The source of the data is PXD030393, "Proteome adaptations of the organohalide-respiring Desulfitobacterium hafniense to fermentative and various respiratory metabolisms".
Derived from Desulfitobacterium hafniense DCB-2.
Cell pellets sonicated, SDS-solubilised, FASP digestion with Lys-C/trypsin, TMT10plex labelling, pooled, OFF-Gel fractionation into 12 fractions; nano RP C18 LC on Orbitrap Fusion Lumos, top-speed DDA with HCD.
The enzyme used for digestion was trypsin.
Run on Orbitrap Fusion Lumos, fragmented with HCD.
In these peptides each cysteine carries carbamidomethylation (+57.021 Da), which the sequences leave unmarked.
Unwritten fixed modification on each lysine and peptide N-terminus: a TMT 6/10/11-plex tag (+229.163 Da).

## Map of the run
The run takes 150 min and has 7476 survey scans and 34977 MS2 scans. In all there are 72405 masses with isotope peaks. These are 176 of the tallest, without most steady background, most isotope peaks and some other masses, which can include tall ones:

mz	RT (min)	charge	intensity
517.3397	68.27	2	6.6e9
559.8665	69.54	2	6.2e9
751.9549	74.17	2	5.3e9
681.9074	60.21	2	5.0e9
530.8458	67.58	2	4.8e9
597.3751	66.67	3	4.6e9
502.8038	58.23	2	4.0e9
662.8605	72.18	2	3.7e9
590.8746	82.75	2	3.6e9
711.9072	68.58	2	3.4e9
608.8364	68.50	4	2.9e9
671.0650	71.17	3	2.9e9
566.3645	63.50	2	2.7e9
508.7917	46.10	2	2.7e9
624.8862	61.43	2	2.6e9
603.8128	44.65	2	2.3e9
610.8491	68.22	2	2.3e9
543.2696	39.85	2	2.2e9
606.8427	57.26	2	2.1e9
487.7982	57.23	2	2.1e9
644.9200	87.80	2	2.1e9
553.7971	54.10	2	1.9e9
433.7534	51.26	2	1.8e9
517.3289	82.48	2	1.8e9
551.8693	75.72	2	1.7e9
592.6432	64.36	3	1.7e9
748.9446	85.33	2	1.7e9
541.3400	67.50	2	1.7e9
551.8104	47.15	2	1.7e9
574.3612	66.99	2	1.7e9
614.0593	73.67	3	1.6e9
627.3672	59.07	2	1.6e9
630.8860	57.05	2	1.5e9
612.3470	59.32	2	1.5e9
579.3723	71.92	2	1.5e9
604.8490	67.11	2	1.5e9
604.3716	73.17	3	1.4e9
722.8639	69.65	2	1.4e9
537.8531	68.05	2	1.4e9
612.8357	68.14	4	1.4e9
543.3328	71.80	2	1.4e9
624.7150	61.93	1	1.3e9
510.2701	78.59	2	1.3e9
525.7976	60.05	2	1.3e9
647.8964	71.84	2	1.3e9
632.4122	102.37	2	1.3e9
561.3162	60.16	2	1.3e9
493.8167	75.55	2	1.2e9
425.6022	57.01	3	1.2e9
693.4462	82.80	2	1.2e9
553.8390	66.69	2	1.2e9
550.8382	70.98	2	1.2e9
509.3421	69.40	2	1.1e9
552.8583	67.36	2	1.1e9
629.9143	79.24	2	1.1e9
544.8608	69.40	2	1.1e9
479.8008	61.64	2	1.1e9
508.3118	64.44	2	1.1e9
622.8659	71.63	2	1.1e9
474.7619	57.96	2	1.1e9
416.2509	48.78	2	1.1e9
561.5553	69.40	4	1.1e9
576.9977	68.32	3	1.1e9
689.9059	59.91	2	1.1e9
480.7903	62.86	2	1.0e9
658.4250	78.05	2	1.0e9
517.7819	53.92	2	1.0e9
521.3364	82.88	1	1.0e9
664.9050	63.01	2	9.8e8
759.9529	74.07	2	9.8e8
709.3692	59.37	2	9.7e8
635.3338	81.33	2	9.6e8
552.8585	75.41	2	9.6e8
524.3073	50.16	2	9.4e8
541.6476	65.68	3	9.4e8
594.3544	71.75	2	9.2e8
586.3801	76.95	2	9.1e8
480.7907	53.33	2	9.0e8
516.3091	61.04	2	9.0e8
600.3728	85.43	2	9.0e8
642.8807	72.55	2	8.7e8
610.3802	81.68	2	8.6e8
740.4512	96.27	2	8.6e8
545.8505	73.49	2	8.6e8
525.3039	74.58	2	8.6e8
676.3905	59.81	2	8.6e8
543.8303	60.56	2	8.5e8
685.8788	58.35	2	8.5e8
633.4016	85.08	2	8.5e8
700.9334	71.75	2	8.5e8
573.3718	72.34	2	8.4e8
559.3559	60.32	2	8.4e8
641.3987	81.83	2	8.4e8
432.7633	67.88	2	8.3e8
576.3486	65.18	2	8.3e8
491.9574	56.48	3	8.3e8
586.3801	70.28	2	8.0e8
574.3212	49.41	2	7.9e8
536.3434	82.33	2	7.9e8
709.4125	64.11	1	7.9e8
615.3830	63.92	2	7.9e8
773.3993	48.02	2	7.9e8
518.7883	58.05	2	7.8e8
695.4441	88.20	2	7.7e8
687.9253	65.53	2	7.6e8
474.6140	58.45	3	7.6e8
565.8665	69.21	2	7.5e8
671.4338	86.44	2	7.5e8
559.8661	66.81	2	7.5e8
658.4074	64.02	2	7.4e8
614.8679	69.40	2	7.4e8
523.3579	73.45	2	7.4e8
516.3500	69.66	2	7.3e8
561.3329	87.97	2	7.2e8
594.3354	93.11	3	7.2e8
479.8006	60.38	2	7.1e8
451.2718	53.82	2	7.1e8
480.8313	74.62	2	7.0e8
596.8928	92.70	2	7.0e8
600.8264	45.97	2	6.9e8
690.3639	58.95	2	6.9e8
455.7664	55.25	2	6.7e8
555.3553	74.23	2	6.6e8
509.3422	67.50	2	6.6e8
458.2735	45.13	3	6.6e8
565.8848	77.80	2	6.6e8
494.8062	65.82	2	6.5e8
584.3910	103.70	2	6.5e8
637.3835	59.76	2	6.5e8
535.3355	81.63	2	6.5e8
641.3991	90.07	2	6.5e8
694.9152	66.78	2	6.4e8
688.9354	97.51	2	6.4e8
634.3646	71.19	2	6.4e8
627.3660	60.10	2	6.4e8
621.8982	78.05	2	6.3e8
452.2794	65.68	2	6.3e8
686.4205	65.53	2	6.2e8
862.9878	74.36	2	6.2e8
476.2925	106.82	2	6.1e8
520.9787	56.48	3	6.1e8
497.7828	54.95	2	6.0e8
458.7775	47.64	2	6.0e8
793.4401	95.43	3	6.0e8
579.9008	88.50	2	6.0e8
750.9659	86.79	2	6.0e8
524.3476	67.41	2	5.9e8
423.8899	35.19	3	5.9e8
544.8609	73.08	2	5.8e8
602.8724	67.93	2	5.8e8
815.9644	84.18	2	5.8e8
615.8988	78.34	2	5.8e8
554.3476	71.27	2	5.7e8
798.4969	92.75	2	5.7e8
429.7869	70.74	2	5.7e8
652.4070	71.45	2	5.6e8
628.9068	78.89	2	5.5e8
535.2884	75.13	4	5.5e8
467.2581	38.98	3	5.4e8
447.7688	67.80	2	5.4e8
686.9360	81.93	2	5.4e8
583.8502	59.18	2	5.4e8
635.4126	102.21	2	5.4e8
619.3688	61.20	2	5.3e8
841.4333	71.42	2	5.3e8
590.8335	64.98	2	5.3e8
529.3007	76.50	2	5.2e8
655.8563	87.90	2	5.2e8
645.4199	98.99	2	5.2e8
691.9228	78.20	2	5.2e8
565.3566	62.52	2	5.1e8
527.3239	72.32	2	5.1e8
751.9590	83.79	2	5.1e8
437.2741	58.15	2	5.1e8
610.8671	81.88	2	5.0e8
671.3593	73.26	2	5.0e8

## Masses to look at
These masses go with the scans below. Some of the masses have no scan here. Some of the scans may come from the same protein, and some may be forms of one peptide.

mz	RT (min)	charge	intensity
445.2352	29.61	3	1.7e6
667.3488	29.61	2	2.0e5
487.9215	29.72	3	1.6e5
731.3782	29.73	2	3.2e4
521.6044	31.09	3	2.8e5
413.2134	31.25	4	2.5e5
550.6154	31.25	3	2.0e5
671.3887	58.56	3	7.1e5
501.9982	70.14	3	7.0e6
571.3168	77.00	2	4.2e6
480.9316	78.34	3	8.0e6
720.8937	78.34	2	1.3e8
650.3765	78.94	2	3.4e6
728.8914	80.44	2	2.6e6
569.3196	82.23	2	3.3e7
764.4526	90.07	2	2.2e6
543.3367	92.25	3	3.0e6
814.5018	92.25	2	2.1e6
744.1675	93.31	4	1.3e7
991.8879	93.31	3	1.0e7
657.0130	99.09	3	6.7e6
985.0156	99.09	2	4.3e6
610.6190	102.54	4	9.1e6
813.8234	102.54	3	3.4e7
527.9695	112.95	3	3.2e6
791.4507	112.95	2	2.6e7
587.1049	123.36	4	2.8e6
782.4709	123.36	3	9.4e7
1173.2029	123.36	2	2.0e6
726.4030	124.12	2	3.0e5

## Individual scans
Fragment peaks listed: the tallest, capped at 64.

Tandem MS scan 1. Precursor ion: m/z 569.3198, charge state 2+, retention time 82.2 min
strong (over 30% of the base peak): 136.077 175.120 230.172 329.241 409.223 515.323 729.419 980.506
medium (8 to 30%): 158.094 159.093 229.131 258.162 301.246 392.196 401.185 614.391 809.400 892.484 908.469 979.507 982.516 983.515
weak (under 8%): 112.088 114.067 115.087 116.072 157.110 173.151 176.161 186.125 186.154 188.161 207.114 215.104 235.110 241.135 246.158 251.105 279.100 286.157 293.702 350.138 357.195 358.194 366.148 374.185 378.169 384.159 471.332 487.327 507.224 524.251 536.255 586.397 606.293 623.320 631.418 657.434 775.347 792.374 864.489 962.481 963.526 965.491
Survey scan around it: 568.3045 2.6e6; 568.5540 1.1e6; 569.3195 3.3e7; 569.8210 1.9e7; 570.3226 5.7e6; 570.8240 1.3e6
Candidate: VWVDYAR - 99%
Assigned peaks:
imm. R-17	112.09
imm. Y	136.08
y1-18	157.11
y1-17	158.09
imm. W	159.09
y1	175.12
int. YA-28	207.11
int. VD	215.10
y2-17	229.13
cleaved tag	230.17
int. YA	235.11
y2	246.16
int. DY-28	251.11
int. WV-28	258.16
int. DY	279.10
int. WV	286.16
a1	301.25
b1	329.24
int. DYA	350.14
int. VDY	378.17
y3-17	392.20
int. WVD	401.19
y3	409.22
a2	487.33
y4-17	507.22
b2	515.32
y4	524.25
a3	586.40
y5-17	606.29
b3	614.39
y5	623.32
b4	729.42
y6-17	792.37
y6	809.40
a5	864.49
b5	892.48
b6	963.53

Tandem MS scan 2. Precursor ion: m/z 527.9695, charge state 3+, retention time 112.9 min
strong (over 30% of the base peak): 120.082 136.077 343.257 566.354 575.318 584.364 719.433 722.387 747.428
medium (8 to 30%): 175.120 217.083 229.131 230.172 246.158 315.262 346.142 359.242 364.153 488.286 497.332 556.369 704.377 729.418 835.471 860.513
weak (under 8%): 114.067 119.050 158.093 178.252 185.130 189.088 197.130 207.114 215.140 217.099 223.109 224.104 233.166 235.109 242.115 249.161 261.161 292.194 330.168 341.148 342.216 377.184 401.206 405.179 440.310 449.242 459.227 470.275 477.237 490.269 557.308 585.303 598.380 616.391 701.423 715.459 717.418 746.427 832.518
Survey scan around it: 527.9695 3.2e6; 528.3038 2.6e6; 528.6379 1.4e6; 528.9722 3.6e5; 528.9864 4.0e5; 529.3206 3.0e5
Candidate: LPGSYLFSEIAR - 99%
Assigned peaks:
imm. F	120.08
imm. Y	136.08
y1-17	158.09
y1	175.12
int. IA	185.13
int. SE-28	189.09
int. FS-28	207.11
int. SE	217.08
int. FS-18	217.10
int. PGS-18	224.10
y2-17	229.13
cleaved tag	230.17
int. LF-28	233.17
int. FS	235.11
int. PGS	242.12
y2	246.16
int. LF	261.16
a1	315.26
int. SEI	330.17
y3-17	342.22
b1	343.26
int. FSE-18	346.14
y3	359.24
int. FSE	364.15
int. SEIA	401.21
int. PGSY	405.18
b2	440.31
y4-18	470.28
int. LFSE	477.24
y4	488.29
b3	497.33
a4	556.37
y5-18	557.31
b4-18	566.35
y5	575.32
b4	584.36
y6-18	704.38
a5	719.43
y6	722.39
b5-18	729.42
b5	747.43
a6	832.52
y7	835.47
b6	860.51

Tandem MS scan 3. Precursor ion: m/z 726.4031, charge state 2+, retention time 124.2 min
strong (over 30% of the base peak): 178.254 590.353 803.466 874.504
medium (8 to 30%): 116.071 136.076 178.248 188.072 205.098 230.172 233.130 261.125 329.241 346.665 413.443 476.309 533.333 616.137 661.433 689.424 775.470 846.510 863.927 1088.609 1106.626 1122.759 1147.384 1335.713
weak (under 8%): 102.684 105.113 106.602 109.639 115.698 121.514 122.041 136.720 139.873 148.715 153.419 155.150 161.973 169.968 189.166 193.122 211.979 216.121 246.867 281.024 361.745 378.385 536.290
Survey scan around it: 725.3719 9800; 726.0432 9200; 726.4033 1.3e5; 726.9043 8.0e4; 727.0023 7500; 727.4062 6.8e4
Candidate: VFGGVNAPYIW - 99%
Assigned peaks:
imm. Y	136.08
y1	205.10
cleaved tag	230.17
b1	329.24
b2	476.31
b3	533.33
b4	590.35
b5	689.42
a6	775.47
b6	803.47
a7	846.51
b7	874.50

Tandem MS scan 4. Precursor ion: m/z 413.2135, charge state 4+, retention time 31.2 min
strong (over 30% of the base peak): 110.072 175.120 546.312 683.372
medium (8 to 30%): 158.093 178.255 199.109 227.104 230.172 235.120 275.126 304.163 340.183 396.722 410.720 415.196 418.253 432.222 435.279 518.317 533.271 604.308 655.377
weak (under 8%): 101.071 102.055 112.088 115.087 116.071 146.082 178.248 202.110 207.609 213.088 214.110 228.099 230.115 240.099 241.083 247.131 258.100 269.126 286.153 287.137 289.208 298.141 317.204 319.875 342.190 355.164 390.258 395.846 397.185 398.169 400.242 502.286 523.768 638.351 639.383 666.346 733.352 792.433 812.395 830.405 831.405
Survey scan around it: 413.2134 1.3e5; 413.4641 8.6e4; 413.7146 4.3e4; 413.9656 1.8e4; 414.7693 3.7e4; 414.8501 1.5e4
Candidate: STQHHPEATQER - 99%
Assigned peaks:
imm. Q	101.07
imm. E	102.06
imm. H	110.07
imm. R-17	112.09
y1-17	158.09
y1	175.12
int. PE-28	199.11
y3-18(2+)	207.61
int. PE	227.10
int. TQ	230.12
cleaved tag	230.17
int. HP	235.12
int. HH-28	247.13
int. HH	275.13
y2-18	286.15
y2-17	287.14
a1	289.21
int. PEA	298.14
y2	304.16
b1	317.20
b4(2+)	342.19
a2	390.26
b2-18	400.24
b5(2+)	410.72
y3-17	415.20
b2	418.25
y3	432.22
a3	518.32
b7(2+)	523.77
y4	533.27
b3	546.31
y5	604.31
a4	655.38
b4-17	666.35
b4	683.37
y6	733.35
y7-18	812.40
y7	830.41

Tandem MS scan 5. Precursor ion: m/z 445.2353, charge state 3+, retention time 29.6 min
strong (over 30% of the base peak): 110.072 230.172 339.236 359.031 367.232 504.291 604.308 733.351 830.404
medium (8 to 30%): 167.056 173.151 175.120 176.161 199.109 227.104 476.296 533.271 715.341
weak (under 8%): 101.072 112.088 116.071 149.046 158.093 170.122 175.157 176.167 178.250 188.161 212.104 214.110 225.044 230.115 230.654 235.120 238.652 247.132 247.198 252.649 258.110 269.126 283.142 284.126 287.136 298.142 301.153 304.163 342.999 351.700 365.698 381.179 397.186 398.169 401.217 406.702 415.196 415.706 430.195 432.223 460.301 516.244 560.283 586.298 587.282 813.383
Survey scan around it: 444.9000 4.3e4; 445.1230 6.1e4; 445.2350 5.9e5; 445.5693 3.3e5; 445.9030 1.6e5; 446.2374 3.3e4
Compared with scan 4, this peptide measures about 316.14 Da lighter. Recurring here: scan 4's y1, y2, y3, y4, y5, y6 and y7. Moved by the same mass, divided by the ion's charge: that scan's b4 to 367.23 (b1 here), b5(2+) to 252.65 (b2(2+) here), b7(2+) to 365.70 (b4(2+) here).
Candidate: HHPEATQER - 99%
Assigned peaks:
imm. Q	101.07
imm. H	110.07
imm. R-17	112.09
y1-17	158.09
y1	175.12
int. PE-28	199.11
int. TQ-18	212.10
int. PE	227.10
int. TQ	230.12
cleaved tag	230.17
int. HP	235.12
b2(2+)	252.65
int. QE	258.11
int. ATQ-18	283.14
y2-17	287.14
int. PEA	298.14
int. ATQ	301.15
y2	304.16
a1	339.24
b4(2+)	365.70
b1	367.23
b5(2+)	401.22
y7-18(2+)	406.70
y3-17	415.20
y7(2+)	415.71
int. EATQ	430.20
y3	432.22
a2	476.30
b2	504.29
y4-17	516.24
y4	533.27
y5-18	586.30
y5-17	587.28
y5	604.31
y6-18	715.34
y6	733.35
y7-17	813.38
y7	830.40

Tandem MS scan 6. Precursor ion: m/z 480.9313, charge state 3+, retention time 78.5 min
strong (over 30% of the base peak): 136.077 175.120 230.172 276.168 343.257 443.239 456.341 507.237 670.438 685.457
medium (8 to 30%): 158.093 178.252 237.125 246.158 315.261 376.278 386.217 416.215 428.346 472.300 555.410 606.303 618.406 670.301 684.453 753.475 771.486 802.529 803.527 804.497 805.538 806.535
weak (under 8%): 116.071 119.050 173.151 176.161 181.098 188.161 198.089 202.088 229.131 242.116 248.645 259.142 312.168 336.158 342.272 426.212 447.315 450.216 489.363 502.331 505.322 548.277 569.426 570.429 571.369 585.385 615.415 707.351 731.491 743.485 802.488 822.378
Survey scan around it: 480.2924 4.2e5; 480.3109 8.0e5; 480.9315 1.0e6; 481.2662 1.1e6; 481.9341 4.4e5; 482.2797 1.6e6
Candidate: IIVDTYGGM(ox)AR - 99%
Assigned peaks:
imm. Y	136.08
y1-17	158.09
y1	175.12
y2-17	229.13
cleaved tag	230.17
y2	246.16
a1	315.26
b1	343.26
y4-64	386.22
a2	428.35
y5-64	443.24
y4	450.22
b2	456.34
y5	507.24
b3	555.41
y6-64	606.30
y6	670.30
b4	670.44
y7-64	707.35
b5-18	753.48
b5	771.49
y8-64	822.38

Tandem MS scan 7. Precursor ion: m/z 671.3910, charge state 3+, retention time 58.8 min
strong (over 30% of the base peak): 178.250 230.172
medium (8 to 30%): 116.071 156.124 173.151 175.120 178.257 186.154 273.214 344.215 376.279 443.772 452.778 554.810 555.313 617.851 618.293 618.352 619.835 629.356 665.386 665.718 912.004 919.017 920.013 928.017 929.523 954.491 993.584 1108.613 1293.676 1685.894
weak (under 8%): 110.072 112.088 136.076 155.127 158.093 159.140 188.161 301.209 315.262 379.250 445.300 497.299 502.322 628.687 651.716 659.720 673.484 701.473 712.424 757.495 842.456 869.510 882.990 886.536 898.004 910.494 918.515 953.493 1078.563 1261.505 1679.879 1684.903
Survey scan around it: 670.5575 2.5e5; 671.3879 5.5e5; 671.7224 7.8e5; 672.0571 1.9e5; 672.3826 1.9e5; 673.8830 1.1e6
Candidate: no confident match

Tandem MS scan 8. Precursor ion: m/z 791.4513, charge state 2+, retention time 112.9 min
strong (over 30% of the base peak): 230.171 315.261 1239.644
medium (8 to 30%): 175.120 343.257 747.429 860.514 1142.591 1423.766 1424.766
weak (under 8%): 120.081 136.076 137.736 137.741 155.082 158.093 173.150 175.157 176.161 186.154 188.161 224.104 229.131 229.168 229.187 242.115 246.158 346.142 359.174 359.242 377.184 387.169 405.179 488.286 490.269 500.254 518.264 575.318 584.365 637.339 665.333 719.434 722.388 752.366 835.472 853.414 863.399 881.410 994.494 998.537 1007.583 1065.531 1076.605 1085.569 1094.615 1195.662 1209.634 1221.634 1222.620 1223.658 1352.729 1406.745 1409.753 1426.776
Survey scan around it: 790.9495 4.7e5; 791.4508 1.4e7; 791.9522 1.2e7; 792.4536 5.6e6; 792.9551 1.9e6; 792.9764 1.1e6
Same neutral mass as scan 2, at another charge and at about the same time. Shared peaks include that scan's b6, y1, y2, y3, y4, y5, y6 and y7.
Candidate: LPGSYLFSEIAR - 99%
Assigned peaks:
imm. F	120.08
imm. Y	136.08
int. PG	155.08
y1-17	158.09
y1	175.12
int. PGS-18	224.10
y2-17	229.13
cleaved tag	230.17
int. PGS	242.12
y2	246.16
a1	315.26
b1	343.26
y3	359.24
int. PGSY	405.18
y4	488.29
int. PGSYL	518.26
y5	575.32
b4	584.37
int. PGSYLF	665.33
a5	719.43
y6	722.39
b5	747.43
y7	835.47
b6	860.51
y8	998.54
b7	1007.58
b8-18	1076.61
y9	1085.57
b8	1094.62
y10	1142.59
a9	1195.66
y11-18	1221.63
y11-17	1222.62
b9	1223.66
y11	1239.64

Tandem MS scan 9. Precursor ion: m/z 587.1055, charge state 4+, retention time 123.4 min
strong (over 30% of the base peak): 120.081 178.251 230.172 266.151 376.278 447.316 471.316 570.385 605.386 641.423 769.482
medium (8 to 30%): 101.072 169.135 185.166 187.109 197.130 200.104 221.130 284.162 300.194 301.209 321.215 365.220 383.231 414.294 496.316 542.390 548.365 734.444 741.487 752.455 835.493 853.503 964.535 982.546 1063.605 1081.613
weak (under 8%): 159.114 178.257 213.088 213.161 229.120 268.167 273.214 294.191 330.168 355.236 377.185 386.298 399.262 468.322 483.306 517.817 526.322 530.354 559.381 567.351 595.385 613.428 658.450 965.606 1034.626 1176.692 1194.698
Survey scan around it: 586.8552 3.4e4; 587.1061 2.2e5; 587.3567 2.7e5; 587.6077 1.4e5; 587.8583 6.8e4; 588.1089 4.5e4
Candidate: AIGVAQPVSVLVETFGTAK - 99%
Assigned peaks:
imm. Q	101.07
imm. F	120.08
int. VS-28	159.11
int. PV-28	169.14
int. VL-28	185.17
int. VS	187.11
int. PV	197.13
int. AQ	200.10
int. VL	213.16
int. VE	229.12
cleaved tag	230.17
int. PVS-18	266.15
a1	273.21
int. PVS	284.16
y4-18(2+)	294.19
int. SVL	300.19
b1	301.21
int. VET	330.17
y1	376.28
int. FGTA	377.19
int. PVSV	383.23
a2	386.30
int. VSVL	399.26
b2	414.29
y2	447.32
b3	471.32
int. PVSVL	496.32
y3-18	530.35
a4	542.39
y3	548.37
b4	570.39
int. PVSVLV	595.39
y4	605.39
a5	613.43
b5	641.42
y5-18	734.44
a6	741.49
y5	752.46
b6	769.48
y6-18	835.49
y6	853.50
y7-18	964.54
b8	965.61
y7	982.55
b9-18	1034.63
y8-18	1063.61
y8	1081.61
y9-18	1176.69
y9	1194.70

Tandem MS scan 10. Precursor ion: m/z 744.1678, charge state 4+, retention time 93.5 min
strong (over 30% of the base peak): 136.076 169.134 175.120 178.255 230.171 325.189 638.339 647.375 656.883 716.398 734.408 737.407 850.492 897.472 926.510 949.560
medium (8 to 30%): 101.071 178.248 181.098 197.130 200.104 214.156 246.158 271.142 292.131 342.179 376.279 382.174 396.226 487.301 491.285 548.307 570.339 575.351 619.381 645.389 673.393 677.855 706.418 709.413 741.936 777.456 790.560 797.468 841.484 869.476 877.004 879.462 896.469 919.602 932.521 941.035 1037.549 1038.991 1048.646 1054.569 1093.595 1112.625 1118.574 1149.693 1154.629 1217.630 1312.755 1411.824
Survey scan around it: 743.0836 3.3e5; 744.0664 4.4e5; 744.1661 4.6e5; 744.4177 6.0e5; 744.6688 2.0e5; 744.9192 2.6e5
Candidate: FNGVSYPVQAGAAAVYTEEGKK - 99%
Assigned peaks:
imm. Q	101.07
imm. Y	136.08
int. PV-28	169.13
int. PV	197.13
int. QA	200.10
cleaved tag	230.17
int. NGV	271.14
int. PVQ	325.19
y1	376.28
int. PVQA	396.23
b2	491.29
b3	548.31
y6(2+)	575.35
a4	619.38
b4	647.38
y7(2+)	656.88
y8(2+)	706.42
b5-18	716.40
b5	734.41
y9(2+)	741.94
y10(2+)	777.46
y3	790.56
y12(2+)	841.48
a6	869.48
y13(2+)	877.00
b6-18	879.46
b6	897.47
y4	919.60
y14-17(2+)	932.52
y14(2+)	941.04
y5	1048.65
b8	1093.60
y6	1149.69
y7	1312.76
y8	1411.82

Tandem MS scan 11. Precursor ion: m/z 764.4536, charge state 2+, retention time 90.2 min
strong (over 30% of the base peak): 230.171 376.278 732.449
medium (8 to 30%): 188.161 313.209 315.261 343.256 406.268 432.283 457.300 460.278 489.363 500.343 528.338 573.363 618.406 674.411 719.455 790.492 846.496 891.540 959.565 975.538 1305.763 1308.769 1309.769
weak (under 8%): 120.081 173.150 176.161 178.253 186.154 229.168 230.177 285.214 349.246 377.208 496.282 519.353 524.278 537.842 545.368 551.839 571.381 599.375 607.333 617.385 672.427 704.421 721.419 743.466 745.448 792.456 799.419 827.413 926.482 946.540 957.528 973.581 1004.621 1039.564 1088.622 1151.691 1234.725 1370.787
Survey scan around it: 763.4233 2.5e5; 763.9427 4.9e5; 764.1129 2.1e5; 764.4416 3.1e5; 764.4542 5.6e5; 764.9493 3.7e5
Candidate: M(ox)FITATELK - 99%
Assigned peaks:
imm. F	120.08
cleaved tag	230.17
y1	376.28
b1	377.21
b2-64	460.28
y2	489.36
a2	496.28
b2	524.28
b3-64	573.36
y3	618.41
b4-64	674.41
y4	719.46
precursor-64(2+)	732.45
b5-64	745.45
y5	790.49
b6-64	846.50
y6	891.54
b7-64	975.54
y7	1004.62
b8-64	1088.62
y8	1151.69

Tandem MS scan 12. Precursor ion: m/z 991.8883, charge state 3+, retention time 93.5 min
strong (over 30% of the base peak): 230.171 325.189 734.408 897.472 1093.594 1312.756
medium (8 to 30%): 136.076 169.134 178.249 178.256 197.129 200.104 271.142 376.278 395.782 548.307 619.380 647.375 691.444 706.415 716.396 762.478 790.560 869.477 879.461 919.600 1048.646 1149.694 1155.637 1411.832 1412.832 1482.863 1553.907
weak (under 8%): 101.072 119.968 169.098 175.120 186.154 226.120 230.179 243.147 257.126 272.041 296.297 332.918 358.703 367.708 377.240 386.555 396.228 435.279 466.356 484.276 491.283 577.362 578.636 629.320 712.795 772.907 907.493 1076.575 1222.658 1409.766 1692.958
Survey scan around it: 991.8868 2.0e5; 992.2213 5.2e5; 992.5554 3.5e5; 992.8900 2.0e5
The same neutral mass as scan 10, at another charge and at about the same time. Shared peaks include that scan's y1, y3, y4, y5, y6, y7, y8 and y8(2+).
Candidate: FNGVSYPVQAGAAAVYTEEGKK - 99%
Assigned peaks:
imm. Q	101.07
imm. Y	136.08
int. PV-28	169.13
int. PV	197.13
int. QA	200.10
cleaved tag	230.17
int. QAG	257.13
int. NGV	271.14
int. PVQ	325.19
y1	376.28
b1	377.24
y3(2+)	395.78
int. PVQA	396.23
b2	491.28
b3	548.31
a4	619.38
b4	647.38
y8(2+)	706.42
b5-18	716.40
b5	734.41
y3	790.56
a6	869.48
b6-18	879.46
b6	897.47
y4	919.60
y5	1048.65
b8-17	1076.58
b8	1093.59
y6	1149.69
y18-17(2+)	1155.64
y7	1312.76
y8	1411.83
y8 iso1	1412.83
y9	1482.86
y10	1553.91

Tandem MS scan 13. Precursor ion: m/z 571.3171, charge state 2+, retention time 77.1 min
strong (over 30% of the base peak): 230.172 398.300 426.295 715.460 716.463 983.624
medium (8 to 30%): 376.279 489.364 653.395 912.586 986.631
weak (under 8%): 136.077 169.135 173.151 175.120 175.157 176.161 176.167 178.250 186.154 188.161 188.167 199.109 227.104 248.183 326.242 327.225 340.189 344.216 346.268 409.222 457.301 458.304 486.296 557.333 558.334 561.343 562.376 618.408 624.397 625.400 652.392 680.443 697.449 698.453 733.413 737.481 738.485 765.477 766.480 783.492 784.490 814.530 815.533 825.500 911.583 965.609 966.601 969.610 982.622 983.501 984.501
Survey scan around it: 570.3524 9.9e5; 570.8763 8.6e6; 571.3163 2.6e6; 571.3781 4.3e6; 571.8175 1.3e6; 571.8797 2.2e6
Candidate: not identified

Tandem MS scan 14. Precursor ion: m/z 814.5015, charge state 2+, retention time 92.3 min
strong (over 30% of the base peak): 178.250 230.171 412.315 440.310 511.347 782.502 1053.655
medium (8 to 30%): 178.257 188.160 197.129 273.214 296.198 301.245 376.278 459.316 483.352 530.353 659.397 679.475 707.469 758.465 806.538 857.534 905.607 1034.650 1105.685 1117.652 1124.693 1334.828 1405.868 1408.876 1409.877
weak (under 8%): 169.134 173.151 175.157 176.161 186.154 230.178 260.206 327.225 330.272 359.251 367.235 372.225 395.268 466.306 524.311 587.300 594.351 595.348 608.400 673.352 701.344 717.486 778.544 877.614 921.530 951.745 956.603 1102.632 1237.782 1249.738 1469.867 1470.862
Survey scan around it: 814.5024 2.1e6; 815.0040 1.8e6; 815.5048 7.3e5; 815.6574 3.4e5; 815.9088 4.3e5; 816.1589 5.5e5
Candidate: PLAPVVVEAM(ox)K - 99%
Assigned peaks:
cleaved tag	230.17
int. PVV	296.20
b1	327.23
y1-17	359.25
int. APVV	367.24
y1	376.28
int. PVVV	395.27
a2	412.32
b2	440.31
y2-64	459.32
a3	483.35
b3	511.35
int. PVVVE	524.31
y3-64	530.35
y3	594.35
int. PVVVEA	595.35
b4	608.40
y4-64	659.40
a5	679.48
b5	707.47
y5-64	758.47
a6	778.54
precursor-64(2+)	782.50
b6	806.54
y6-64	857.53
a7	877.61
b7	905.61
y6	921.53
y7-64	956.60
b8	1034.65
y8-64	1053.66
b9	1105.69
y8	1117.65
y9-64	1124.69
y10-64	1237.78

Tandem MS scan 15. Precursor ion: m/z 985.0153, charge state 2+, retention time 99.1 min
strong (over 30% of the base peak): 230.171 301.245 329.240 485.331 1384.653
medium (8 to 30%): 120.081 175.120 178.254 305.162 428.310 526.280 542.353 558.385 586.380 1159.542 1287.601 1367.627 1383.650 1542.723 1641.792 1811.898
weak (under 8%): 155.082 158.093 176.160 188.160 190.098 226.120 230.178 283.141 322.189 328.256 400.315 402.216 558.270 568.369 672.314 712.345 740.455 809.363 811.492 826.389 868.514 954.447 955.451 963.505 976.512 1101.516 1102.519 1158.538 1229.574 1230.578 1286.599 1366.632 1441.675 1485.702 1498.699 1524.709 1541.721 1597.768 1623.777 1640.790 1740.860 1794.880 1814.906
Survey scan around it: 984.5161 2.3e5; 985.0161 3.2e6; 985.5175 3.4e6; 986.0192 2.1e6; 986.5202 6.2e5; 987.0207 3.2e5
Candidate: VVGTPGAGFGANGEGFFR - 99%
Assigned peaks:
imm. F	120.08
int. PG	155.08
y1-17	158.09
y1	175.12
int. PGA	226.12
cleaved tag	230.17
int. PGAG	283.14
a1	301.25
y2-17	305.16
y2	322.19
b1	329.24
a2	400.32
b2	428.31
b3	485.33
y4	526.28
a4	558.39
b4-18	568.37
b4	586.38
y6	712.35
b6	740.46
y7-17	809.36
b7	811.49
y7	826.39
b8	868.51
y9	954.45
y9 iso1	955.45
y10	1101.52
y10 iso1	1102.52
y11	1158.54
y12	1229.57
y12 iso1	1230.58
y13	1286.60
y13 iso1	1287.60
y14-17	1366.63
y14-17 iso1	1367.63
y14	1383.65
y16	1541.72
y17-17	1623.78
y17	1640.79

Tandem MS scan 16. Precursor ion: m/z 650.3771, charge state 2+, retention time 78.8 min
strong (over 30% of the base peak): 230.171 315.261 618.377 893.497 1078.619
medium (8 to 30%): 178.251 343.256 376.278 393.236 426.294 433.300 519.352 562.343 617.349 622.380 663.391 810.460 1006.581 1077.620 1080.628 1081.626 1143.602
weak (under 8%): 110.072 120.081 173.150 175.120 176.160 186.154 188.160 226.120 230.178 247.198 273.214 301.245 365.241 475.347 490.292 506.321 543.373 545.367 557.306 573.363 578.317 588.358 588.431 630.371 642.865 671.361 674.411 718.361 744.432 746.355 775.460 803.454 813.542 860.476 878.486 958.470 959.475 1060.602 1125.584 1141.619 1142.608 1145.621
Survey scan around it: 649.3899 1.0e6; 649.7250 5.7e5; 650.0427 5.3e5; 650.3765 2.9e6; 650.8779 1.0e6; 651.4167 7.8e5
Candidate: IM(ox)FTEGK - 99%
Assigned peaks:
imm. F	120.08
cleaved tag	230.17
a1	315.26
b1	343.26
y1	376.28
b2-64	426.29
y2	433.30
b2	490.29
y3	562.34
b3-64	573.36
precursor-64(2+)	618.38
y4	663.39
b4-64	674.41
b5-64	803.45
y5	810.46
b6-64	860.48
y6-64	893.50

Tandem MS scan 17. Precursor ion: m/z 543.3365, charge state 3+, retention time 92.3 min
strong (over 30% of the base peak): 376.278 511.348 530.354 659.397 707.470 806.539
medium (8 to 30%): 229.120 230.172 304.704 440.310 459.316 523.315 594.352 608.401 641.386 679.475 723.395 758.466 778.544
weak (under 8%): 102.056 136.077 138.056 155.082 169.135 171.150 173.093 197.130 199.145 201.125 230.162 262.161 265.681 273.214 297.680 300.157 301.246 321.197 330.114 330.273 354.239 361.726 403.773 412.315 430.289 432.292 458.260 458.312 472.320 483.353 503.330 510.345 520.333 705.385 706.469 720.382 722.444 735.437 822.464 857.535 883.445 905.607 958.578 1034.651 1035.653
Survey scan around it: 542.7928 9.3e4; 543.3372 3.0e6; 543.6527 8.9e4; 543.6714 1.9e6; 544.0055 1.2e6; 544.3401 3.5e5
The same neutral mass as scan 14, in a different charge state and at about the same time. The peaks in common include that scan's b3, b4, b5, b6, b7, b8, y1 and y3.
Candidate: PLAPVVVEAM(ox)K - 99%
Assigned peaks:
imm. E	102.06
int. PV-28	169.14
int. VV-28	171.15
int. PV	197.13
int. VV	199.15
int. VE-28	201.13
int. VE	229.12
y2-64(2+)	230.16
cleaved tag	230.17
y2(2+)	262.16
y3-64(2+)	265.68
y3(2+)	297.68
int. VEA	300.16
y1	376.28
a2	412.32
b2	440.31
y2-64	459.32
a3	483.35
b3	511.35
y2	523.32
y3-64	530.35
y3	594.35
b4	608.40
y4-64	659.40
a5	679.48
y4-18	705.39
b5	707.47
y4	723.40
y5-64	758.47
a6	778.54
b6	806.54
y5	822.46
y6-64	857.54
b7	905.61
b8	1034.65
b8 iso1	1035.65

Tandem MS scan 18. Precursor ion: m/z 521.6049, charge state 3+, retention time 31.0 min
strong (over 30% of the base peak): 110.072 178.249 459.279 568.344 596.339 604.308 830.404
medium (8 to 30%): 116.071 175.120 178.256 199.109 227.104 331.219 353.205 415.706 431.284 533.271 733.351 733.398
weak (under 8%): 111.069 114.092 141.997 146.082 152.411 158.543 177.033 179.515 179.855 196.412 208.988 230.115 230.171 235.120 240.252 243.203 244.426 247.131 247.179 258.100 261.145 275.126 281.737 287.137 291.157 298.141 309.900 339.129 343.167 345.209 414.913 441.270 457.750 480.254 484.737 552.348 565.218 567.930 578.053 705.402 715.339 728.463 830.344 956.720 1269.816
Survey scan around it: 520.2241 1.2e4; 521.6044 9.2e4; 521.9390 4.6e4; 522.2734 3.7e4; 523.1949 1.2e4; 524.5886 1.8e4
Against scan 4, the neutral mass is about 87.03 Da lighter. Recurring here: that scan's y1, y4, y5, y6 and y7. Moved by the same mass, divided by the ion's charge: scan 4's b2 to 331.22 (b1 here), b3 to 459.28 (b2 here), b4 to 596.34 (b3 here), b7(2+) to 480.25 (b6(2+) here).
Candidate: TQHHPEATQER - 99%
Assigned peaks:
imm. H	110.07
y1	175.12
int. PE-28	199.11
int. PE	227.10
int. TQ	230.12
cleaved tag	230.17
int. HP	235.12
int. HH-28	247.13
int. HH	275.13
y2-17	287.14
int. PEA	298.14
b1	331.22
y7(2+)	415.71
a2	431.28
b2-18	441.27
b2	459.28
b6(2+)	480.25
y4	533.27
a3	568.34
b3	596.34
y5	604.31
a4	705.40
y6-18	715.34
y6	733.35
b4	733.40
y7	830.40

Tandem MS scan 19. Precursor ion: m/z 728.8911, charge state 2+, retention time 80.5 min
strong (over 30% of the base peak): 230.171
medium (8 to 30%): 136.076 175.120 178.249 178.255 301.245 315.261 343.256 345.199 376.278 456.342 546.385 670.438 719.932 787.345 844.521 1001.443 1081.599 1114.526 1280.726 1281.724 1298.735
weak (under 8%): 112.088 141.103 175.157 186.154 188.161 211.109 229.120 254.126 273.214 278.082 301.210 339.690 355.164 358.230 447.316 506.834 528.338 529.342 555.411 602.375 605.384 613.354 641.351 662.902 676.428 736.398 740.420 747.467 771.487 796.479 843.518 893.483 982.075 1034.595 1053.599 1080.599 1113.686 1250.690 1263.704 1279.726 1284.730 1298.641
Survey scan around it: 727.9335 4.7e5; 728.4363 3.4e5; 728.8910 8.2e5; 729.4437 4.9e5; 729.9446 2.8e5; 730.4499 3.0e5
Against scan 6, this peptide measures about 16.00 Da heavier. Recurring here: scan 6's b1, b2, b3, b4, b5 and y1.
Candidate: IIVDTYGGM(diox)AR - 80%
Assigned peaks:
imm. R-17	112.09
imm. Y	136.08
y1	175.12
cleaved tag	230.17
a1	315.26
b1	343.26
b2	456.34
b3	555.41
b4	670.44
b5	771.49
y7	787.35
y9	1001.44
y10	1114.53

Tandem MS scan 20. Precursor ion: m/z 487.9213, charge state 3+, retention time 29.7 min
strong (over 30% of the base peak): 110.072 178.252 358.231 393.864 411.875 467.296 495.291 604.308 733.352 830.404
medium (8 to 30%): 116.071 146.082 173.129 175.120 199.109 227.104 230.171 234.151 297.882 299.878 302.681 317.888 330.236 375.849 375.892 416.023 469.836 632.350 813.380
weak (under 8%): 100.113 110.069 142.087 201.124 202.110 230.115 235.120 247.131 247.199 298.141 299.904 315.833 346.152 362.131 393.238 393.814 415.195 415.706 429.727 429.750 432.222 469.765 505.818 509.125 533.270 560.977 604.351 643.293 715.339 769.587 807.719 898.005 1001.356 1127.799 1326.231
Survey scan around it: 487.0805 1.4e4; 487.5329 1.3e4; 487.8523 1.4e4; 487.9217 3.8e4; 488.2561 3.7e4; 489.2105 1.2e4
Against scan 18, the neutral mass is about 101.05 Da lighter. Shared peaks include that scan's y1, y4, y5, y6, y7 and y7(2+). Moved by the same mass, divided by the ion's charge: that scan's b2 to 358.23 (b1 here), b3 to 495.29 (b2 here), b4 to 632.35 (b3 here), b6(2+) to 429.73 (b5(2+) here).
Candidate: QHHPEATQER - 99%
Assigned peaks:
imm. H	110.07
y1	175.12
int. PE-28	199.11
int. PE	227.10
int. TQ	230.12
cleaved tag	230.17
int. HP	235.12
int. PEA	298.14
a1	330.24
b1	358.23
y3-17	415.20
y7(2+)	415.71
b5(2+)	429.73
y3	432.22
a2	467.30
b2	495.29
y4	533.27
y5	604.31
a3	604.35
b3	632.35
y6-18	715.34
y6	733.35
y7-17	813.38
y7	830.40

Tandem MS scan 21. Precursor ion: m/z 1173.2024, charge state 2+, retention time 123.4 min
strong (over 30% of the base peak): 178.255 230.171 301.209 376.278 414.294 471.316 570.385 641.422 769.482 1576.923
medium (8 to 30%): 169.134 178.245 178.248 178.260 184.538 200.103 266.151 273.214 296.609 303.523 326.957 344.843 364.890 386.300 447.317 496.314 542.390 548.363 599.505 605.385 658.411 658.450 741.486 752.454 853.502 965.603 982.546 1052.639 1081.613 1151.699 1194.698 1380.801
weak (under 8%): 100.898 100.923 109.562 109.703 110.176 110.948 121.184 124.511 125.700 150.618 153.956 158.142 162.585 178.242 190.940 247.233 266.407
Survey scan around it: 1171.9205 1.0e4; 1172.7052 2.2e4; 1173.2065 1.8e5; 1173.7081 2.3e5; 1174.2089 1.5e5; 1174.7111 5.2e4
Same neutral mass as scan 9, in a different charge state and at about the same time. Recurring here: scan 9's y2, y3, y4, y5, y6, y7, y8 and y9.
Candidate: AIGVAQPVSVLVETFGTAK - 99%
Assigned peaks:
int. AQ	200.10
cleaved tag	230.17
a1	273.21
b1	301.21
y1	376.28
a2	386.30
b2	414.29
y2	447.32
b3	471.32
int. PVSVL	496.31
a4	542.39
y3	548.36
b4	570.39
y4	605.39
b5	641.42
a6	741.49
y5	752.45
b6	769.48
y6	853.50
b8	965.60
y7	982.55
b9	1052.64
y8	1081.61
b10	1151.70
y9	1194.70
y11	1380.80
y13	1576.92

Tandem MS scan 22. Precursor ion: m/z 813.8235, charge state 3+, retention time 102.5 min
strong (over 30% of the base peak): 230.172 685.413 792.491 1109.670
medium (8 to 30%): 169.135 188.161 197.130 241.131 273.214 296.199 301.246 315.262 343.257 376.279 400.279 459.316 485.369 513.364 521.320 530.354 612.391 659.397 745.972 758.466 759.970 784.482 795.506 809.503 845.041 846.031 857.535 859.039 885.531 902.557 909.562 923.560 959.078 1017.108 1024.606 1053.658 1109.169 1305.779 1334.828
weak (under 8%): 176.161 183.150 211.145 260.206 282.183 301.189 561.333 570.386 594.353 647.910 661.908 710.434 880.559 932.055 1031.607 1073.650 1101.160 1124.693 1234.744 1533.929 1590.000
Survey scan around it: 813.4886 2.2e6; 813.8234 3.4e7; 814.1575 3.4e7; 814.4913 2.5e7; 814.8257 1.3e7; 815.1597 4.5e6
Candidate: LGIGDVTRPLAPVVVEAM(ox)K - 99%
Assigned peaks:
cleaved tag	230.17
int. PLA	282.18
int. PVV	296.20
a1	315.26
b1	343.26
y1	376.28
b2	400.28
y2-64	459.32
a3	485.37
b3	513.36
b8(2+)	521.32
y3-64	530.35
b9-17(2+)	561.33
b4	570.39
y3	594.35
y4-64	659.40
b11(2+)	661.91
b5	685.41
b12(2+)	710.43
y5-64	758.47
b13(2+)	759.97
b6	784.48
precursor-64(3+)	792.49
b14(2+)	809.50
a7	857.54
b15(2+)	859.04
b7	885.53
b16(2+)	923.56
b17(2+)	959.08
b8-17	1024.61
y8-64	1053.66
y9-64	1124.69
b10-17	1234.74
b11-17	1305.78
y11-64	1334.83

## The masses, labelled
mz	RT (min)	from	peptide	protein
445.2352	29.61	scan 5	HHPEATQER	metK
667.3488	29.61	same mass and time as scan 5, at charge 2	HHPEATQER	metK
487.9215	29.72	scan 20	QHHPEATQER	metK
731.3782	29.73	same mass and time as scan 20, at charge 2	QHHPEATQER	metK
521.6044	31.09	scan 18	TQHHPEATQER	metK
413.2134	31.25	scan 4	STQHHPEATQER	metK
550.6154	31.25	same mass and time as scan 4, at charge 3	STQHHPEATQER	metK
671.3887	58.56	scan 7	unknown	-
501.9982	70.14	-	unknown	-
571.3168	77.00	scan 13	unknown	-
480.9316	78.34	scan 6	IIVDTYGGM(ox)AR	metK
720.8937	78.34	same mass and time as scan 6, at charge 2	IIVDTYGGM(ox)AR	metK
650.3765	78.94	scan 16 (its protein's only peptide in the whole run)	IM(ox)FTEGK	GCN5-related N-acetyltransferase (B8FU72) (rests on one peptide)
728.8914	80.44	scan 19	IIVDTYGGM(diox)AR (uncertain)	metK, if the peptide is right
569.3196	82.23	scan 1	VWVDYAR	dapL
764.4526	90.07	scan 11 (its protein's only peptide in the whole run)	M(ox)FITATELK	Antitoxin (B8FZA8) (rests on one peptide)
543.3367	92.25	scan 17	PLAPVVVEAM(ox)K	dapL
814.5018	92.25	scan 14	PLAPVVVEAM(ox)K	dapL
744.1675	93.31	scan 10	FNGVSYPVQAGAAAVYTEEGKK	dapL
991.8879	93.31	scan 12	FNGVSYPVQAGAAAVYTEEGKK	dapL
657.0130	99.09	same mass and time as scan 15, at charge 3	VVGTPGAGFGANGEGFFR	dapL
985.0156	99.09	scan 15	VVGTPGAGFGANGEGFFR	dapL
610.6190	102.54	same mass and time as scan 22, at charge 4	LGIGDVTRPLAPVVVEAM(ox)K	dapL
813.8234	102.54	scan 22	LGIGDVTRPLAPVVVEAM(ox)K	dapL
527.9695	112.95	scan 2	LPGSYLFSEIAR	dapL
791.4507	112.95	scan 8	LPGSYLFSEIAR	dapL
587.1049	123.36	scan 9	AIGVAQPVSVLVETFGTAK	metK
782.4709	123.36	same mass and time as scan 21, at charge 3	AIGVAQPVSVLVETFGTAK	metK
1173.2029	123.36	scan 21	AIGVAQPVSVLVETFGTAK	metK
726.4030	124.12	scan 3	VFGGVNAPYIW	dapL

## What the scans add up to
- Scans 1, 2, 3, 8, 10, 12, 14, 15, 17 and 22: 7 peptides of LL-diaminopimelate aminotransferase (dapL, Q18T09). These scans cover residues 11-22, 39-57, 201-207, 292-313, 340-350 and 372-389 of its 411 residues.
- Scans 4, 5, 6, 9, 18, 20 and 21: 6 peptides of S-adenosylmethionine synthase (metK, B8FSB9). These scans cover residues 198-209, 258-268 and 313-331 of its 396 residues. Scan 19 may belong here too.